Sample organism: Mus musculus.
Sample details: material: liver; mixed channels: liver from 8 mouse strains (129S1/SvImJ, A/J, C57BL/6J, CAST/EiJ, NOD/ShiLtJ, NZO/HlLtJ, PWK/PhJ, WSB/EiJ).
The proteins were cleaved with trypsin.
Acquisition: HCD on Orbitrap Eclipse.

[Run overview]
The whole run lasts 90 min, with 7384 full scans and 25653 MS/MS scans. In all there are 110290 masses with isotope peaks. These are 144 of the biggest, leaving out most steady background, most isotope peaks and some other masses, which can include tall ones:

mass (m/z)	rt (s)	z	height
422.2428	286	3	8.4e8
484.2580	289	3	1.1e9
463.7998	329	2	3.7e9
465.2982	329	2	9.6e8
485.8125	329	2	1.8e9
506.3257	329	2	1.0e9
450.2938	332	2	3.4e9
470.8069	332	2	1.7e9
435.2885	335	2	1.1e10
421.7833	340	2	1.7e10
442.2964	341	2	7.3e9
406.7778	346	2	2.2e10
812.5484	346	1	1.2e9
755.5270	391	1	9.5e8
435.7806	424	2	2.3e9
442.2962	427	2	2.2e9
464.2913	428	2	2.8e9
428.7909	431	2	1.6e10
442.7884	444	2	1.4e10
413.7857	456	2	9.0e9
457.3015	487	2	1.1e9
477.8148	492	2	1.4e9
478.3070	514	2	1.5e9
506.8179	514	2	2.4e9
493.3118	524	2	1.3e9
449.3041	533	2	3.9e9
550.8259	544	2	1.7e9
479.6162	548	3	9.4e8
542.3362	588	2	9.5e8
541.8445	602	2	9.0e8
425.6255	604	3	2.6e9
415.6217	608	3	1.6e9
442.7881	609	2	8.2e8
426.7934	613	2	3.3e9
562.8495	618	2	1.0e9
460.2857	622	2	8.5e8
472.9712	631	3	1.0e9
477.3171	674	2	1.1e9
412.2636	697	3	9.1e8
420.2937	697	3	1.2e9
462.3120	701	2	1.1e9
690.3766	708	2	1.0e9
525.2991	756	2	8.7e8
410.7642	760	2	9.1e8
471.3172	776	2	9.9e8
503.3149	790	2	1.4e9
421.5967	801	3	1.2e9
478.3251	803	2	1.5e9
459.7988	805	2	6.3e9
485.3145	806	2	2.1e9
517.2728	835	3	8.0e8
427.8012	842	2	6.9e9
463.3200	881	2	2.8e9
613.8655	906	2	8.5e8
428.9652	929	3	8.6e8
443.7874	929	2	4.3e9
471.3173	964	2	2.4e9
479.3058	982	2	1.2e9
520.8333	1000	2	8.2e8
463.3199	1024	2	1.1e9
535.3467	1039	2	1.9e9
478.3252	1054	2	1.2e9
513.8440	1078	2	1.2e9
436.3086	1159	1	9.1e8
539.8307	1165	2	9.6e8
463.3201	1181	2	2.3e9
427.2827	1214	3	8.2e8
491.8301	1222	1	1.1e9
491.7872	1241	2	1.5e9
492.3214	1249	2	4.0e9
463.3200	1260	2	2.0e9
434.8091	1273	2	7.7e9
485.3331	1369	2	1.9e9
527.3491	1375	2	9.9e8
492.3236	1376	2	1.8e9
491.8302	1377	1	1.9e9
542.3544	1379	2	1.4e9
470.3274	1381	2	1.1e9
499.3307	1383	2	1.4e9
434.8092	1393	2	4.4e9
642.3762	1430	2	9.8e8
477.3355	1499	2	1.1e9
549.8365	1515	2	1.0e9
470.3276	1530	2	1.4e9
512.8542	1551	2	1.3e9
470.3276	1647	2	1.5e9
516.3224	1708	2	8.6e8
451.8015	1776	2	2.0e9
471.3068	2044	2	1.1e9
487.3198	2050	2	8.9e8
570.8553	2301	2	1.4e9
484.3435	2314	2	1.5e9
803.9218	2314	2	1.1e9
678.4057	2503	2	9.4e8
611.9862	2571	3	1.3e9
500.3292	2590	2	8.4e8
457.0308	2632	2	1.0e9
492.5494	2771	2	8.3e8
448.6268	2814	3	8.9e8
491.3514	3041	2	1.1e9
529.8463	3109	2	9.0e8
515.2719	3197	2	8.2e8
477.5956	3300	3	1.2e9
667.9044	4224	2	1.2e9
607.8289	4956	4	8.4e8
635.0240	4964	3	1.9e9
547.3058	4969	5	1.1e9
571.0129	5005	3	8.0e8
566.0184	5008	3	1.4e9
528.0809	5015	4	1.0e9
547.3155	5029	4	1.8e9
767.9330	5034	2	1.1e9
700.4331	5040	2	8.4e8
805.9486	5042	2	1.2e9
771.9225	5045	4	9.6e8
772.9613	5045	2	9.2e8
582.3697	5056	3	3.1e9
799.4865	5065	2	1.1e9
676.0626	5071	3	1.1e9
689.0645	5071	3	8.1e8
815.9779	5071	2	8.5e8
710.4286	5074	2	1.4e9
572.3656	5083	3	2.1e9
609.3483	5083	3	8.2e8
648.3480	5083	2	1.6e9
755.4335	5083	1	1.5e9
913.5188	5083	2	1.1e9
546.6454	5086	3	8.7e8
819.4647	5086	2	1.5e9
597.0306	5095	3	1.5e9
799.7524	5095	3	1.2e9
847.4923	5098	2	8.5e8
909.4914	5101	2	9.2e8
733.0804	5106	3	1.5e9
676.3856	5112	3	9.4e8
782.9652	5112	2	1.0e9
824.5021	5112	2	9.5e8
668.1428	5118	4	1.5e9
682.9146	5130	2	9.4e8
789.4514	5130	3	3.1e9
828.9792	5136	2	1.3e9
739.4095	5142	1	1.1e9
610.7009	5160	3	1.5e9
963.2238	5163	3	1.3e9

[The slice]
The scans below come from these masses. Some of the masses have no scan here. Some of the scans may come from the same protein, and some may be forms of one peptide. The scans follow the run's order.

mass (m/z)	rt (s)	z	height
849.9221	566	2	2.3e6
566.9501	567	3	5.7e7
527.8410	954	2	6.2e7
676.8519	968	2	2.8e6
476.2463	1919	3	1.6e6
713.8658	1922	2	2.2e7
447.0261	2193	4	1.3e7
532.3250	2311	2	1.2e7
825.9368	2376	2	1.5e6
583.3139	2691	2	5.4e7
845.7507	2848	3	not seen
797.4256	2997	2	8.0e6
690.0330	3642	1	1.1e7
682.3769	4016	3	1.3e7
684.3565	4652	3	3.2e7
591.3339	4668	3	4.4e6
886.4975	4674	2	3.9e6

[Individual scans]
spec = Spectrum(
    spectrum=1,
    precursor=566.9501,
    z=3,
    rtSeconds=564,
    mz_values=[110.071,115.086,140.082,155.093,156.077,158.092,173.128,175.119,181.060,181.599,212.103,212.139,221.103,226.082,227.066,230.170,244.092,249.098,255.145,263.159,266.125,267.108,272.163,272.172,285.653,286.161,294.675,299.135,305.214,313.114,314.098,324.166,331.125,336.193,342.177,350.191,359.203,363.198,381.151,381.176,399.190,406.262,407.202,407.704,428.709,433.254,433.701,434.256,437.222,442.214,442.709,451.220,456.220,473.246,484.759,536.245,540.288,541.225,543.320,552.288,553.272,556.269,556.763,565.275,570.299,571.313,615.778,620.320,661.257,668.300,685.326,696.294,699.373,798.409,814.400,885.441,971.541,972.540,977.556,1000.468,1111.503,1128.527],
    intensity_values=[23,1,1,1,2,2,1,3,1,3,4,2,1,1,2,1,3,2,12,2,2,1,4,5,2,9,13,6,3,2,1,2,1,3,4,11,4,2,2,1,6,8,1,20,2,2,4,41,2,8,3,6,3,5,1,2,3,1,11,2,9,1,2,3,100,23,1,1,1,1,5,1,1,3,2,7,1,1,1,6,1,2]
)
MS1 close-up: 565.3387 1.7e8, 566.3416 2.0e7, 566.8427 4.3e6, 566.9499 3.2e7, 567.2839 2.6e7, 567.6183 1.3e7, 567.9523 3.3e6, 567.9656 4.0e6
Sequence: [TMTpro]-EHQDSLDPNSPR
Chance of being right: 0.99
Runners-up: n/a
Protein: Cytochrome P450 2F2 (Cyp2f2, P33267)
Assignments:
y(1): 175.119
y(2): 272.172
y(3): 359.203
y(4): 473.246
y(5): 570.299
y(5)^2: 285.653
y(6): 685.326
y(7): 798.409
y(8): 885.441
y(9): 1000.468
y(10): 1128.527
b(1): 434.256
b(2): 571.313
b(2)^2: 286.161
b(3): 699.373
b(3)^2: 350.191
b(4): 814.400
b(4)^2: 407.704
b(5)^2: 451.220
b(7)^2: 565.275
y(1)-17: 158.092
y(2)-17: 255.145
y(3)-17: 342.177
y(4)-17: 456.220
y(5)-18: 552.288
y(5)-17: 553.272
y(6)-17: 668.300
y(10)-17: 1111.503
b(4)-17^2: 399.190
b(5)-18^2: 442.214
b(5)-17^2: 442.709
b(7)-18^2: 556.269
b(7)-17^2: 556.763
a(1): 406.262
a(2): 543.320
int. PN: 212.103
int. QD: 244.092
int. HQ: 266.125
int. PNS: 299.135
int. QDS-18: 313.114
int. QDS: 331.125
int. HQD: 381.151
imm. H: 110.071
tag ion: 305.214

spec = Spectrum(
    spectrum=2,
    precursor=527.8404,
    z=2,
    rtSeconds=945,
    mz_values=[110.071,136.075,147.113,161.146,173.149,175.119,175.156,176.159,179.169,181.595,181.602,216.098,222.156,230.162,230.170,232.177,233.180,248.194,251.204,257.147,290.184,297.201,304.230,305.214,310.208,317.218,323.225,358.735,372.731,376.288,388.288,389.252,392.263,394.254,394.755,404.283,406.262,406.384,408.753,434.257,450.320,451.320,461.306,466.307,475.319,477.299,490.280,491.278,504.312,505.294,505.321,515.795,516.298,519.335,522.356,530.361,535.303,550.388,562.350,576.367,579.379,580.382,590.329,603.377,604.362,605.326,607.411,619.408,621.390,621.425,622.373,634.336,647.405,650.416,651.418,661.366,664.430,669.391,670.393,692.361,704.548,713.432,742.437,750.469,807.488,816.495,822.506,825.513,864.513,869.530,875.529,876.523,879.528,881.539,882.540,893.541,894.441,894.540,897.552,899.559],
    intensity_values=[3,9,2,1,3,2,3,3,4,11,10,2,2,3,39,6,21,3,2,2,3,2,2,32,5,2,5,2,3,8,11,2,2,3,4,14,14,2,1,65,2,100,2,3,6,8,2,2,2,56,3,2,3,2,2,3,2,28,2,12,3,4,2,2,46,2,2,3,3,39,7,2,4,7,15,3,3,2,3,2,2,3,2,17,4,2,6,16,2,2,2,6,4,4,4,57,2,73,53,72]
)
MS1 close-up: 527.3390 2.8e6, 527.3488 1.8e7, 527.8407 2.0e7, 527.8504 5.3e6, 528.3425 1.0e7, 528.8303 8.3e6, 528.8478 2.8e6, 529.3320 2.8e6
Sequence: none found

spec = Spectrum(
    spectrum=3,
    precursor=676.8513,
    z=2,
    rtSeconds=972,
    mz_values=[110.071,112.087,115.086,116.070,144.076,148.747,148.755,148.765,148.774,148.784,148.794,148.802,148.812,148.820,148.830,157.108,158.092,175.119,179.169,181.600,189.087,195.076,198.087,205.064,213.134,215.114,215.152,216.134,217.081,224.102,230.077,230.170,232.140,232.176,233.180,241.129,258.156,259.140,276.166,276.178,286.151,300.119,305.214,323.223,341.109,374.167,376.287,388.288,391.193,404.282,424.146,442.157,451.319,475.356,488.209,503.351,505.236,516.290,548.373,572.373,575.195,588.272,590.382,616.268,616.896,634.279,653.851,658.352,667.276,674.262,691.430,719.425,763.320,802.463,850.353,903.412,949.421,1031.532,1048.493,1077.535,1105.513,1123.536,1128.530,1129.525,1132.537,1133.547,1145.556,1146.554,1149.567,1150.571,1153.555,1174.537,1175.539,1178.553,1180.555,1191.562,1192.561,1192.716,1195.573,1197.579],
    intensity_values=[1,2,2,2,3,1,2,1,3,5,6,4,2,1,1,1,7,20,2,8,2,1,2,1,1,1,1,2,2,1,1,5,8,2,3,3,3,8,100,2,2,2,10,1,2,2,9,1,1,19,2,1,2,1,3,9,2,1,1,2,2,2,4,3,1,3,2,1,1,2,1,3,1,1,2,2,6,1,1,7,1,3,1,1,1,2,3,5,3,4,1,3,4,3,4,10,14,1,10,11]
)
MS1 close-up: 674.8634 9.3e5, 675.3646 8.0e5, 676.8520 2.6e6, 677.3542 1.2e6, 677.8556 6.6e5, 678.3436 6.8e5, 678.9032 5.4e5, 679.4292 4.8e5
Sequence: [TMTpro]-VVSET[Formyl]NDTR
Chance of being right: 0.90
Runners-up: n/a
Protein: Keratin, type I cytoskeletal 18 (Krt18, P05784) (or a close relative)
Assignments:
y(1): 175.119
y(2): 276.166
y(3): 391.193
y(4): 505.236
y(5): 634.279
y(6): 763.320
y(7): 850.353
y(8): 949.421
b(1): 404.282
b(2): 503.351
b(3): 590.382
b(4): 719.425
b(7): 1077.535
y(1)-18: 157.108
y(1)-17: 158.092
y(2)-18: 258.156
y(2)-17: 259.140
y(3)-17: 374.167
y(4)-17: 488.209
y(5)-18: 616.268
b(3)-18: 572.373
a(1): 376.287
a(2): 475.356
a(4): 691.430
int. SE-28: 189.087
int. SE: 217.081
int. ND: 230.077
imm. R-17: 112.087
tag ion: 305.214

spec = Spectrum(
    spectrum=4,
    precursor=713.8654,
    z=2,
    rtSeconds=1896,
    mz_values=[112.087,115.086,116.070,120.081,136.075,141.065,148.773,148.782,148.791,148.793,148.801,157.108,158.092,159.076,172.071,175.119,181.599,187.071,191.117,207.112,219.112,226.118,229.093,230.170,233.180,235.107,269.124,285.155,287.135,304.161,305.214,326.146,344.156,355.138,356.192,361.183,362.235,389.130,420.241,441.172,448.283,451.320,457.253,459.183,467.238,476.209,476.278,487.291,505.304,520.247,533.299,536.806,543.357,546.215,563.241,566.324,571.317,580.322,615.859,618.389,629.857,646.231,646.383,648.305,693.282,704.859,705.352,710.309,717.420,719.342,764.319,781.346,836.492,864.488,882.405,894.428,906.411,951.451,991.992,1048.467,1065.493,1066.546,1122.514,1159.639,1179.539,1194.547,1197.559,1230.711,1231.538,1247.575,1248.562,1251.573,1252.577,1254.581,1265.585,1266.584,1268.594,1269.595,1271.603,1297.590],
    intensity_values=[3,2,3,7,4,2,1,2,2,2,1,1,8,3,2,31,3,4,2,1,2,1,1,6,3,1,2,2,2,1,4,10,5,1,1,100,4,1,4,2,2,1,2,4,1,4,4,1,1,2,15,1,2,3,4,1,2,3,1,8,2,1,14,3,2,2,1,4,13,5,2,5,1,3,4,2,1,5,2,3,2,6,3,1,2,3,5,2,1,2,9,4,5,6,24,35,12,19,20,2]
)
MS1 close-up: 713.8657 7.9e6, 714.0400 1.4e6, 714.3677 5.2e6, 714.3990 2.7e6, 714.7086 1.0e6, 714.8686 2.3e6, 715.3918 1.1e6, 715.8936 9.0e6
Sequence: [TMTpro]-GNGIAFSDGER
Chance of being right: 0.99
Runners-up: n/a
Protein: Cytochrome P450 2F2 (Cyp2f2, P33267)
Assignments:
y(1): 175.119
y(2): 304.161
y(3): 361.183
y(4): 476.209
y(5): 563.241
y(6): 710.309
y(7): 781.346
y(8): 894.428
y(9): 951.451
y(10): 1065.493
b(1): 362.235
b(2): 476.278
b(3): 533.299
b(4): 646.383
b(5): 717.420
b(6): 864.488
b(8): 1066.546
y(1)-18: 157.108
y(1)-17: 158.092
y(2)-17: 287.135
y(3)-17: 344.156
y(4)-17: 459.183
y(5)-17: 546.215
y(6)-17: 693.282
y(7)-17: 764.319
y(10)-17: 1048.467
a(2): 448.283
a(3): 505.304
a(4): 618.389
a(6): 836.492
prec-18^2: 704.859
prec-17^2: 705.352
int. GE-28: 159.076
int. NG: 172.071
int. GE: 187.071
int. AF-28: 191.117
int. FS-28: 207.112
int. AF: 219.112
int. FS: 235.107
int. NGI: 285.155
int. NGIA: 356.192
int. SDGE: 389.130
imm. R-17: 112.087
imm. F: 120.081
tag ion: 305.214

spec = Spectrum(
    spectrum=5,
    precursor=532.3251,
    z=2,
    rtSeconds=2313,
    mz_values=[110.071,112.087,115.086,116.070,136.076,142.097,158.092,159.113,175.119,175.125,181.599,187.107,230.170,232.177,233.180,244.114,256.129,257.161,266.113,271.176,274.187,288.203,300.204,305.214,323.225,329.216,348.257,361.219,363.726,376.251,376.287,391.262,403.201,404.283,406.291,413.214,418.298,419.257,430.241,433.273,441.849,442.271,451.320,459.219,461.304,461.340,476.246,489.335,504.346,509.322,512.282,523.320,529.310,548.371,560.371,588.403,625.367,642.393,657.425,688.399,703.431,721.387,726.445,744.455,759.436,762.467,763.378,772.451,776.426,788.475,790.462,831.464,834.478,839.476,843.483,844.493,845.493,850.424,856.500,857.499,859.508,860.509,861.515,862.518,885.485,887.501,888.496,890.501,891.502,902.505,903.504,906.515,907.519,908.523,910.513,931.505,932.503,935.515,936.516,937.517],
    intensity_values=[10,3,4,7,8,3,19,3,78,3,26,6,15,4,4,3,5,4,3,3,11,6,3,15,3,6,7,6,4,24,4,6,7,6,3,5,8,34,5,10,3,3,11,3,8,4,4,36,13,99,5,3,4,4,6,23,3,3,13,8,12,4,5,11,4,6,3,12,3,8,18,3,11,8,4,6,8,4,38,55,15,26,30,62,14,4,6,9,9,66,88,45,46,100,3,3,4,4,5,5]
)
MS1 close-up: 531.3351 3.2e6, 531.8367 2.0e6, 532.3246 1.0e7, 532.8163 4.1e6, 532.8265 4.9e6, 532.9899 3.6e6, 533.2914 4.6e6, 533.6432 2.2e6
Sequence: [TMTpro]-ALVS[Formyl]SVR
Chance of being right: 0.85
Runners-up: n/a
Protein: Albumin (Alb, P07724)
Assignments:
y(1): 175.119
y(2): 274.187
y(3): 361.219
y(4): 476.246
y(6): 688.399
b(1): 376.251
b(2): 489.335
b(3): 588.403
b(4): 703.431
b(5): 790.462
y(1)-17: 158.092
y(2)-17: 257.161
y(4)-17: 459.219
b(5)-18: 772.451
a(1): 348.257
a(2): 461.340
a(5): 762.467
prec-18^2: 523.320
imm. R-17: 112.087
tag ion: 305.214

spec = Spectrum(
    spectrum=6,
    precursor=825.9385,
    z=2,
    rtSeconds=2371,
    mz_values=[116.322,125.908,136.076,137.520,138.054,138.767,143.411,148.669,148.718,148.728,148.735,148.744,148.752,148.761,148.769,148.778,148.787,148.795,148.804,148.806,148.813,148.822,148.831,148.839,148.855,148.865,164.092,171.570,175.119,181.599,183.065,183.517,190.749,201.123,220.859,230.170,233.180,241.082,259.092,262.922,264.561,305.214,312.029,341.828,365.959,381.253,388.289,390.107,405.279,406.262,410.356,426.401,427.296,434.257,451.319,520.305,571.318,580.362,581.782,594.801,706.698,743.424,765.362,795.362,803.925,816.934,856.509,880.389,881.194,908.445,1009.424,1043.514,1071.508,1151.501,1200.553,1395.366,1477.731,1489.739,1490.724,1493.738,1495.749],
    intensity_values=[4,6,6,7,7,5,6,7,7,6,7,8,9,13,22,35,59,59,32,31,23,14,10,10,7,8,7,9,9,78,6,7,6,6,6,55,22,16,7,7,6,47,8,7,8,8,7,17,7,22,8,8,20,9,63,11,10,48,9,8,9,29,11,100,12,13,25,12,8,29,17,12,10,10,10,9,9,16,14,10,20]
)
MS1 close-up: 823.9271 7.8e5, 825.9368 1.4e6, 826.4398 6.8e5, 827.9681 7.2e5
Sequence: [TMTpro]-TNC[Carbamidomethyl]DLYEK[TMTpro]
Chance of being right: 0.99
Runners-up: n/a
Protein: Albumin (Alb, P07724)
Assignments:
y(1): 451.319
y(2): 580.362
y(3): 743.424
y(4): 856.509
b(1): 406.262
b(2): 520.305
b(4): 795.362
b(5): 908.445
b(6): 1071.508
b(7): 1200.553
a(6): 1043.514
prec-18^2: 816.934
int. NC[Carbamidomethyl]D: 390.107
imm. Y: 136.076
tag ion: 305.214

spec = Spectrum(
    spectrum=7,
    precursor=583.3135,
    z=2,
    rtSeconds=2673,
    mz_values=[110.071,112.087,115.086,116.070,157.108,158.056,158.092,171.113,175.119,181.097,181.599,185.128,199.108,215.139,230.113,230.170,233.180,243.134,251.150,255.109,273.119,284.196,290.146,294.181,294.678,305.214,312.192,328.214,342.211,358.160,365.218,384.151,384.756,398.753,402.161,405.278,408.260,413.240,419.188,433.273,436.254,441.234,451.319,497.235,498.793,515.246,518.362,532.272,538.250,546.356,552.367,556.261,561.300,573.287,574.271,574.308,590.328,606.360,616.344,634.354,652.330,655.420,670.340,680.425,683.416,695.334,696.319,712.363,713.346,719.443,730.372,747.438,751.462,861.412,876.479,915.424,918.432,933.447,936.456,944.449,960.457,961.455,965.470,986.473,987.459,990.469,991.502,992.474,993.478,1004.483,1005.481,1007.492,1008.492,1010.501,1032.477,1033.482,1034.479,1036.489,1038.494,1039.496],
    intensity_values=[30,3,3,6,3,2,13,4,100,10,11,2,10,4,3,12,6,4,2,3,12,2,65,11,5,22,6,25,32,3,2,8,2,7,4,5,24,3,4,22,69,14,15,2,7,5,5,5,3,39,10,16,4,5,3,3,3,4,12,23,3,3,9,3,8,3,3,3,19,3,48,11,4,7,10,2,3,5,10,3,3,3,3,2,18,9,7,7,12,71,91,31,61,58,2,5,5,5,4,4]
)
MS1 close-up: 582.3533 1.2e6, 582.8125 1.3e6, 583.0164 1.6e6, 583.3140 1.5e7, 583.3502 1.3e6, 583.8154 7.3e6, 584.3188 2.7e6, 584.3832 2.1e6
Sequence: [TMTpro]-MPTLEDR
Chance of being right: 0.98
Runners-up: n/a
Protein: Cytochrome P450 2F2 (Cyp2f2, P33267)
Assignments:
y(1): 175.119
y(2): 290.146
y(3): 419.188
y(4): 532.272
y(6): 730.372
b(1): 436.254
b(3): 634.354
b(4): 747.438
b(5): 876.479
b(6): 991.502
y(1)-18: 157.108
y(1)-17: 158.092
y(2)-17: 273.119
y(3)-17: 402.161
y(4)-17: 515.246
y(6)-18: 712.363
y(6)-17: 713.346
b(3)-18: 616.344
a(1): 408.260
a(3): 606.360
a(4): 719.443
prec-18^2: 574.308
int. PTL-18: 294.181
int. PTL: 312.192
int. LED: 358.160
int. PTLE: 441.234
int. PTLED: 556.261
imm. R-17: 112.087
tag ion: 305.214

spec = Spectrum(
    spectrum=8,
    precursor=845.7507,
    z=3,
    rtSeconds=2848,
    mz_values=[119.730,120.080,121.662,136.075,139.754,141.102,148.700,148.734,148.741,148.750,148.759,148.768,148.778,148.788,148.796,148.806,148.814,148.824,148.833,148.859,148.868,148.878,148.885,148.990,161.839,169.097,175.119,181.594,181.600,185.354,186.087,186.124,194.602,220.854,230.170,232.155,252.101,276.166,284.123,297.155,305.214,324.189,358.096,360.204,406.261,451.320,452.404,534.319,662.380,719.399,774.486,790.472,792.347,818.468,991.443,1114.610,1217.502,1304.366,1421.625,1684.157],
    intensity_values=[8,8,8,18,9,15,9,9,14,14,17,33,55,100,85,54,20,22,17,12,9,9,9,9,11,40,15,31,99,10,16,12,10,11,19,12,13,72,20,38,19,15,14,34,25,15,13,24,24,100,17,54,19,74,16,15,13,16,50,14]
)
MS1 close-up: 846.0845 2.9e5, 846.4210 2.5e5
Sequence: [TMTpro]-TQQGVPAQPADFQANAESDTR
Chance of being right: 0.99
Runners-up: n/a
Protein: Receptor-type tyrosine-protein phosphatase F (Ptprf, A2A8L5)
Assignments:
y(1): 175.119
y(2): 276.166
y(7): 792.347
y(9): 991.443
y(13): 1421.625
b(1): 406.261
b(2): 534.319
b(3): 662.380
b(4): 719.399
b(5): 818.468
b(8): 1114.610
a(5): 790.472
int. PAD: 284.123
int. PAQ: 297.155
imm. F: 120.080
tag ion: 305.214

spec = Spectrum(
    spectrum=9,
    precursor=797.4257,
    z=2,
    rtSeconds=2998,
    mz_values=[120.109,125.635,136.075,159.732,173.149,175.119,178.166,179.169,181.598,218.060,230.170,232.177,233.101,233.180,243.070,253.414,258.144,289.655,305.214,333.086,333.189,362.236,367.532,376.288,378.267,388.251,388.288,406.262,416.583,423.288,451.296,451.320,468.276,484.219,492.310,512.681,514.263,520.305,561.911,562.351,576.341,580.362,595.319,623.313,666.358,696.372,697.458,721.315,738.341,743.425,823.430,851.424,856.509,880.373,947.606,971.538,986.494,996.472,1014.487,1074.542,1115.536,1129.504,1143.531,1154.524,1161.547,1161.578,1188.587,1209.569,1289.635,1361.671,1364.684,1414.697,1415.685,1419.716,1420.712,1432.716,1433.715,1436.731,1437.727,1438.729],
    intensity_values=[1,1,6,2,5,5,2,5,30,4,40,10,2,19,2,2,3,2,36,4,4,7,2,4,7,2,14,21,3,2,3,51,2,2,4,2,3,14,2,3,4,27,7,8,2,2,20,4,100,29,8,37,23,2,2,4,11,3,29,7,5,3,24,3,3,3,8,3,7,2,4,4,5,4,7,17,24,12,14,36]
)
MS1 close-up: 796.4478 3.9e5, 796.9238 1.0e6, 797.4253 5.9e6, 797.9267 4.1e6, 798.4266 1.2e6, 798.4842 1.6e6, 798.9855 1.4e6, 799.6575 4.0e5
Against scan 6, this peptide measures about 57.03 Da lighter. The peaks in common include that scan's b(1), b(2), y(1), y(2), y(3) and y(4). Moved by the same mass: scan 6's b(4) to 738.341, b(5) to 851.424, b(6) to 1014.487, b(7) to 1143.531.
Sequence: [TMTpro]-TNCDLYEK[TMTpro]
Chance of being right: 0.99
Runners-up: n/a
Protein: Albumin (Alb, P07724)
Assignments:
y(1): 451.320
y(2): 580.362
y(3): 743.425
y(4): 856.509
y(5): 971.538
y(6): 1074.542
y(7): 1188.587
b(1): 406.262
b(2): 520.305
b(3): 623.313
b(4): 738.341
b(5): 851.424
b(6): 1014.487
b(7): 1143.531
y(2)-18: 562.351
b(4)-17: 721.315
b(6)-18: 996.472
a(1): 378.267
a(2): 492.310
a(3): 595.319
a(5): 823.430
a(6): 986.494
a(7): 1115.536
int. NC: 218.060
int. NCD: 333.086
imm. Y: 136.075
tag ion: 305.214

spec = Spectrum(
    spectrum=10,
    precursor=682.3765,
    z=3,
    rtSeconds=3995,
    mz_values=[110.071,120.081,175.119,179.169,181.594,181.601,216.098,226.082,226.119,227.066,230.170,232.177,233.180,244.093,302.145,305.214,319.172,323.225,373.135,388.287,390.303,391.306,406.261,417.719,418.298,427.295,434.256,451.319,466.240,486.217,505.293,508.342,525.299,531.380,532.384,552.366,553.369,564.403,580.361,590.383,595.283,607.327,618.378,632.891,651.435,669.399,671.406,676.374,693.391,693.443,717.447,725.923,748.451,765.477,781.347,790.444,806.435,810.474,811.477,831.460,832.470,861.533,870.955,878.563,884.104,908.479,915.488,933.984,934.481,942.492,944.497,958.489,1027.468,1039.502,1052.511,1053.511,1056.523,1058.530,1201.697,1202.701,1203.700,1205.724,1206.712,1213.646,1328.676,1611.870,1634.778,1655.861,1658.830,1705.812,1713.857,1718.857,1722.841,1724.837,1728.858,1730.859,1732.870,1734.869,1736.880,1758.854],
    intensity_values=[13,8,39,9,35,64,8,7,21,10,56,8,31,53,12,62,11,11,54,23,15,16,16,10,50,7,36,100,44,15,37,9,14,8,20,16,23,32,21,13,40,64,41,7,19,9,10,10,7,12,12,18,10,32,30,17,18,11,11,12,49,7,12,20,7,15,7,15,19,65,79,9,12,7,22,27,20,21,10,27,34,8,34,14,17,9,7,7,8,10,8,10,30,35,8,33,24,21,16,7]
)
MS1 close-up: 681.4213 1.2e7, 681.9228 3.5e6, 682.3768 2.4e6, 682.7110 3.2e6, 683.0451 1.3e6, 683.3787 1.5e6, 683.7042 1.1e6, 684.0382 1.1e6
Sequence: [TMTpro]-EALVDK[TMTpro]GEEFSGR
Chance of being right: 0.99
Runners-up: n/a
Protein: Cytochrome P450 2F2 (Cyp2f2, P33267)
Assignments:
y(1): 175.119
y(3): 319.172
y(4): 466.240
y(5): 595.283
y(7): 781.347
y(8): 1213.646
y(8)^2: 607.327
y(9): 1328.676
y(12): 1611.870
y(12)^2: 806.435
b(1): 434.256
b(2): 505.293
b(3): 618.378
b(4): 717.447
b(5): 832.470
b(6)^2: 632.891
b(8)^2: 725.923
b(9)^2: 790.444
y(3)-17: 302.145
a(1): 406.261
a(3): 590.383
prec-18^3: 676.374
imm. F: 120.081
tag ion: 305.214

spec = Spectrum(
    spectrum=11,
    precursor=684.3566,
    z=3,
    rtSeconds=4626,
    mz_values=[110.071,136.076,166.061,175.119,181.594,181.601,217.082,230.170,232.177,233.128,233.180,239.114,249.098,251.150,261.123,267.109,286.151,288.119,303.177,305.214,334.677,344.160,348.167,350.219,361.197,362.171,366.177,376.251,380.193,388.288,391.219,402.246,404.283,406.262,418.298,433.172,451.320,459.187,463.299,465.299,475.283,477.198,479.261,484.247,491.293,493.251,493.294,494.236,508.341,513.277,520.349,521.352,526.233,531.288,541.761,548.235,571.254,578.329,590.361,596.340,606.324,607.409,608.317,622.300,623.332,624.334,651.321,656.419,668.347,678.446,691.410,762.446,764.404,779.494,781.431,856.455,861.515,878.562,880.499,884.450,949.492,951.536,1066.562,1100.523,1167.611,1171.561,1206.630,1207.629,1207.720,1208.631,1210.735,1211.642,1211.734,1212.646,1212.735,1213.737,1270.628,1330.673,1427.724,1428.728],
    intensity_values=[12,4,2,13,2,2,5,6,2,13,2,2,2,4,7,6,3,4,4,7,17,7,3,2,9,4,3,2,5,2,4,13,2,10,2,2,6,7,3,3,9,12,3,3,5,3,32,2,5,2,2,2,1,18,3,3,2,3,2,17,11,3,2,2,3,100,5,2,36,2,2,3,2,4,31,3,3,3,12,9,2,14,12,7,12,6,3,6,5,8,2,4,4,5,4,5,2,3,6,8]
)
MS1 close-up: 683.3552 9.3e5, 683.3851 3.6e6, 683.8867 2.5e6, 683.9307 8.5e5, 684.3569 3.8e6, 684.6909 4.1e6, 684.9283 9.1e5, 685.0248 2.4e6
Sequence: [TMTpro]-TSMPYTDAVIHEVQR
Chance of being right: 0.99
Runners-up: n/a
Protein: Cytochrome P450 2F2 (Cyp2f2, P33267)
Assignments:
y(1): 175.119
y(2): 303.177
y(3): 402.246
y(4): 531.288
y(5): 668.347
y(5)^2: 334.677
y(6): 781.431
y(6)^2: 391.219
y(7): 880.499
y(8): 951.536
y(9): 1066.562
y(10): 1167.611
y(11): 1330.673
y(12): 1427.724
b(1): 406.262
b(2): 493.294
b(3): 624.334
b(5): 884.450
b(7): 1100.523
b(8): 1171.561
b(9): 1270.628
y(2)-17: 286.151
y(4)-18: 513.277
y(5)-17: 651.321
y(6)-17: 764.404
b(2)-18: 475.283
b(3)-18: 606.324
a(2): 465.299
a(3): 596.340
a(5): 856.455
int. TD: 217.082
int. PY-28: 233.128
int. HE-28: 239.114
int. HE-18: 249.098
int. IH: 251.150
int. PY: 261.123
int. HE: 267.109
int. TDA: 288.119
int. PYT-18: 344.160
int. HEV-18: 348.167
int. VIH: 350.219
int. PYT: 362.171
int. HEV: 366.177
int. IHE: 380.193
int. PYTD: 477.198
int. VIHE: 479.261
int. HEVQ: 494.236
int. PYTDA: 548.235
imm. H: 110.071
imm. Y: 136.076
tag ion: 305.214
y(12) M+1: 1428.728

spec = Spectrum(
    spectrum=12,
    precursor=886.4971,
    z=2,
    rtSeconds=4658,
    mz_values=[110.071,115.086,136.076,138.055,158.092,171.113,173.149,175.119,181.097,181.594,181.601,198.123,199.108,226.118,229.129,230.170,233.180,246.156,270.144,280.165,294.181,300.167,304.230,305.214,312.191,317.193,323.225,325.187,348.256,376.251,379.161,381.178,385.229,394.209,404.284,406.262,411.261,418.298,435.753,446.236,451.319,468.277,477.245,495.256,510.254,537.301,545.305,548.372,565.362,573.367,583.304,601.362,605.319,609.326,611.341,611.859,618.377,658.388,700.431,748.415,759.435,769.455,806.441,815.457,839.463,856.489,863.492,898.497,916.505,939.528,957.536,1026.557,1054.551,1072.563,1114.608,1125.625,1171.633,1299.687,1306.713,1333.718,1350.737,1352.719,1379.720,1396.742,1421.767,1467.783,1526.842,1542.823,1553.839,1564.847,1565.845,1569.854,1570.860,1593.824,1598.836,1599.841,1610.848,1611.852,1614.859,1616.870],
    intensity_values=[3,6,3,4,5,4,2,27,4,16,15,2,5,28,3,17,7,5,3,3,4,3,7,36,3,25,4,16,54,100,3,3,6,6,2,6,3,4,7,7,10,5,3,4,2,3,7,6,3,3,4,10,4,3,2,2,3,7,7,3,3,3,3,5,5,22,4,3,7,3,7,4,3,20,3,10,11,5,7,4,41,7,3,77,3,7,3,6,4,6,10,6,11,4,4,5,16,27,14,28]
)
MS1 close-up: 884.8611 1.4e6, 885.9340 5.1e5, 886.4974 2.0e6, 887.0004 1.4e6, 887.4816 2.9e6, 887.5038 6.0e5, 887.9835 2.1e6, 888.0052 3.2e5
Sequence: [TMTpro]-APQVS[Formyl]TPTLVEAAR
Chance of being right: 0.90
Runners-up: n/a
Protein: Albumin (Alb, P07724)
Assignments:
y(1): 175.119
y(2): 246.156
y(3): 317.193
y(4): 446.236
y(5): 545.305
y(6): 658.388
y(7): 759.435
y(8): 856.489
y(9): 957.536
y(10): 1072.563
y(11): 1171.633
y(12): 1299.687
y(13): 1396.742
b(1): 376.251
b(3): 601.362
b(4): 700.431
b(5): 815.457
b(6): 916.505
b(8): 1114.608
b(12): 1526.842
y(1)-17: 158.092
y(2)-17: 229.129
y(3)-17: 300.167
y(8)-17: 839.463
y(9)-18: 939.528
y(10)-18: 1054.551
y(13)-17: 1379.720
b(6)-18: 898.497
a(1): 348.256
a(3): 573.367
int. TP-28: 171.113
int. TP-18: 181.097
int. PQ-28: 198.123
int. TP: 199.108
int. PQ: 226.118
int. PTL-18: 294.181
int. PTL: 312.191
int. PQV: 325.187
int. PTLV: 411.261
int. PTLVEA: 611.341
tag ion: 305.214

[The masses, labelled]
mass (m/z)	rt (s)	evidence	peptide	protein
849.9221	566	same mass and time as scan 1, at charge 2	[TMTpro]-EHQDSLDPNSPR	Cyp2f2
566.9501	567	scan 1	[TMTpro]-EHQDSLDPNSPR	Cyp2f2
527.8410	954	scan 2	unlabelled	-
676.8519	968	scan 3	[TMTpro]-VVSET[Formyl]NDTR	Krt18 (or a close relative)
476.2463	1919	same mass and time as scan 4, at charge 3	[TMTpro]-GNGIAFSDGER	Cyp2f2
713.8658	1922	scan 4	[TMTpro]-GNGIAFSDGER	Cyp2f2
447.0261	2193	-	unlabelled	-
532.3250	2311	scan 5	[TMTpro]-ALVS[Formyl]SVR	Alb
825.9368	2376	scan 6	[TMTpro]-TNC[Carbamidomethyl]DLYEK[TMTpro]	Alb
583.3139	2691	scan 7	[TMTpro]-MPTLEDR	Cyp2f2
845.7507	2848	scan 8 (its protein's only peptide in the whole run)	[TMTpro]-TQQGVPAQPADFQANAESDTR	Ptprf (rests on one peptide)
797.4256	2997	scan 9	[TMTpro]-TNCDLYEK[TMTpro]	Alb
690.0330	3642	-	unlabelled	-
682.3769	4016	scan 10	[TMTpro]-EALVDK[TMTpro]GEEFSGR	Cyp2f2
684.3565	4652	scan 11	[TMTpro]-TSMPYTDAVIHEVQR	Cyp2f2
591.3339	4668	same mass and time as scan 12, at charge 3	[TMTpro]-APQVS[Formyl]TPTLVEAAR	Alb
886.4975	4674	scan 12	[TMTpro]-APQVS[Formyl]TPTLVEAAR	Alb

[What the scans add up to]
- Scans 1, 4, 7, 10 and 11: 5 peptides of Cytochrome P450 2F2 (Cyp2f2, P33267). These scans cover residues 86-98, 110-120, 251-262 and 337-358 of its 491 residues.
- Scans 5, 6, 9 and 12: 3 peptides of Albumin (Alb, P07724). These scans cover residues 213-219, 414-421 and 439-452 of its 608 residues.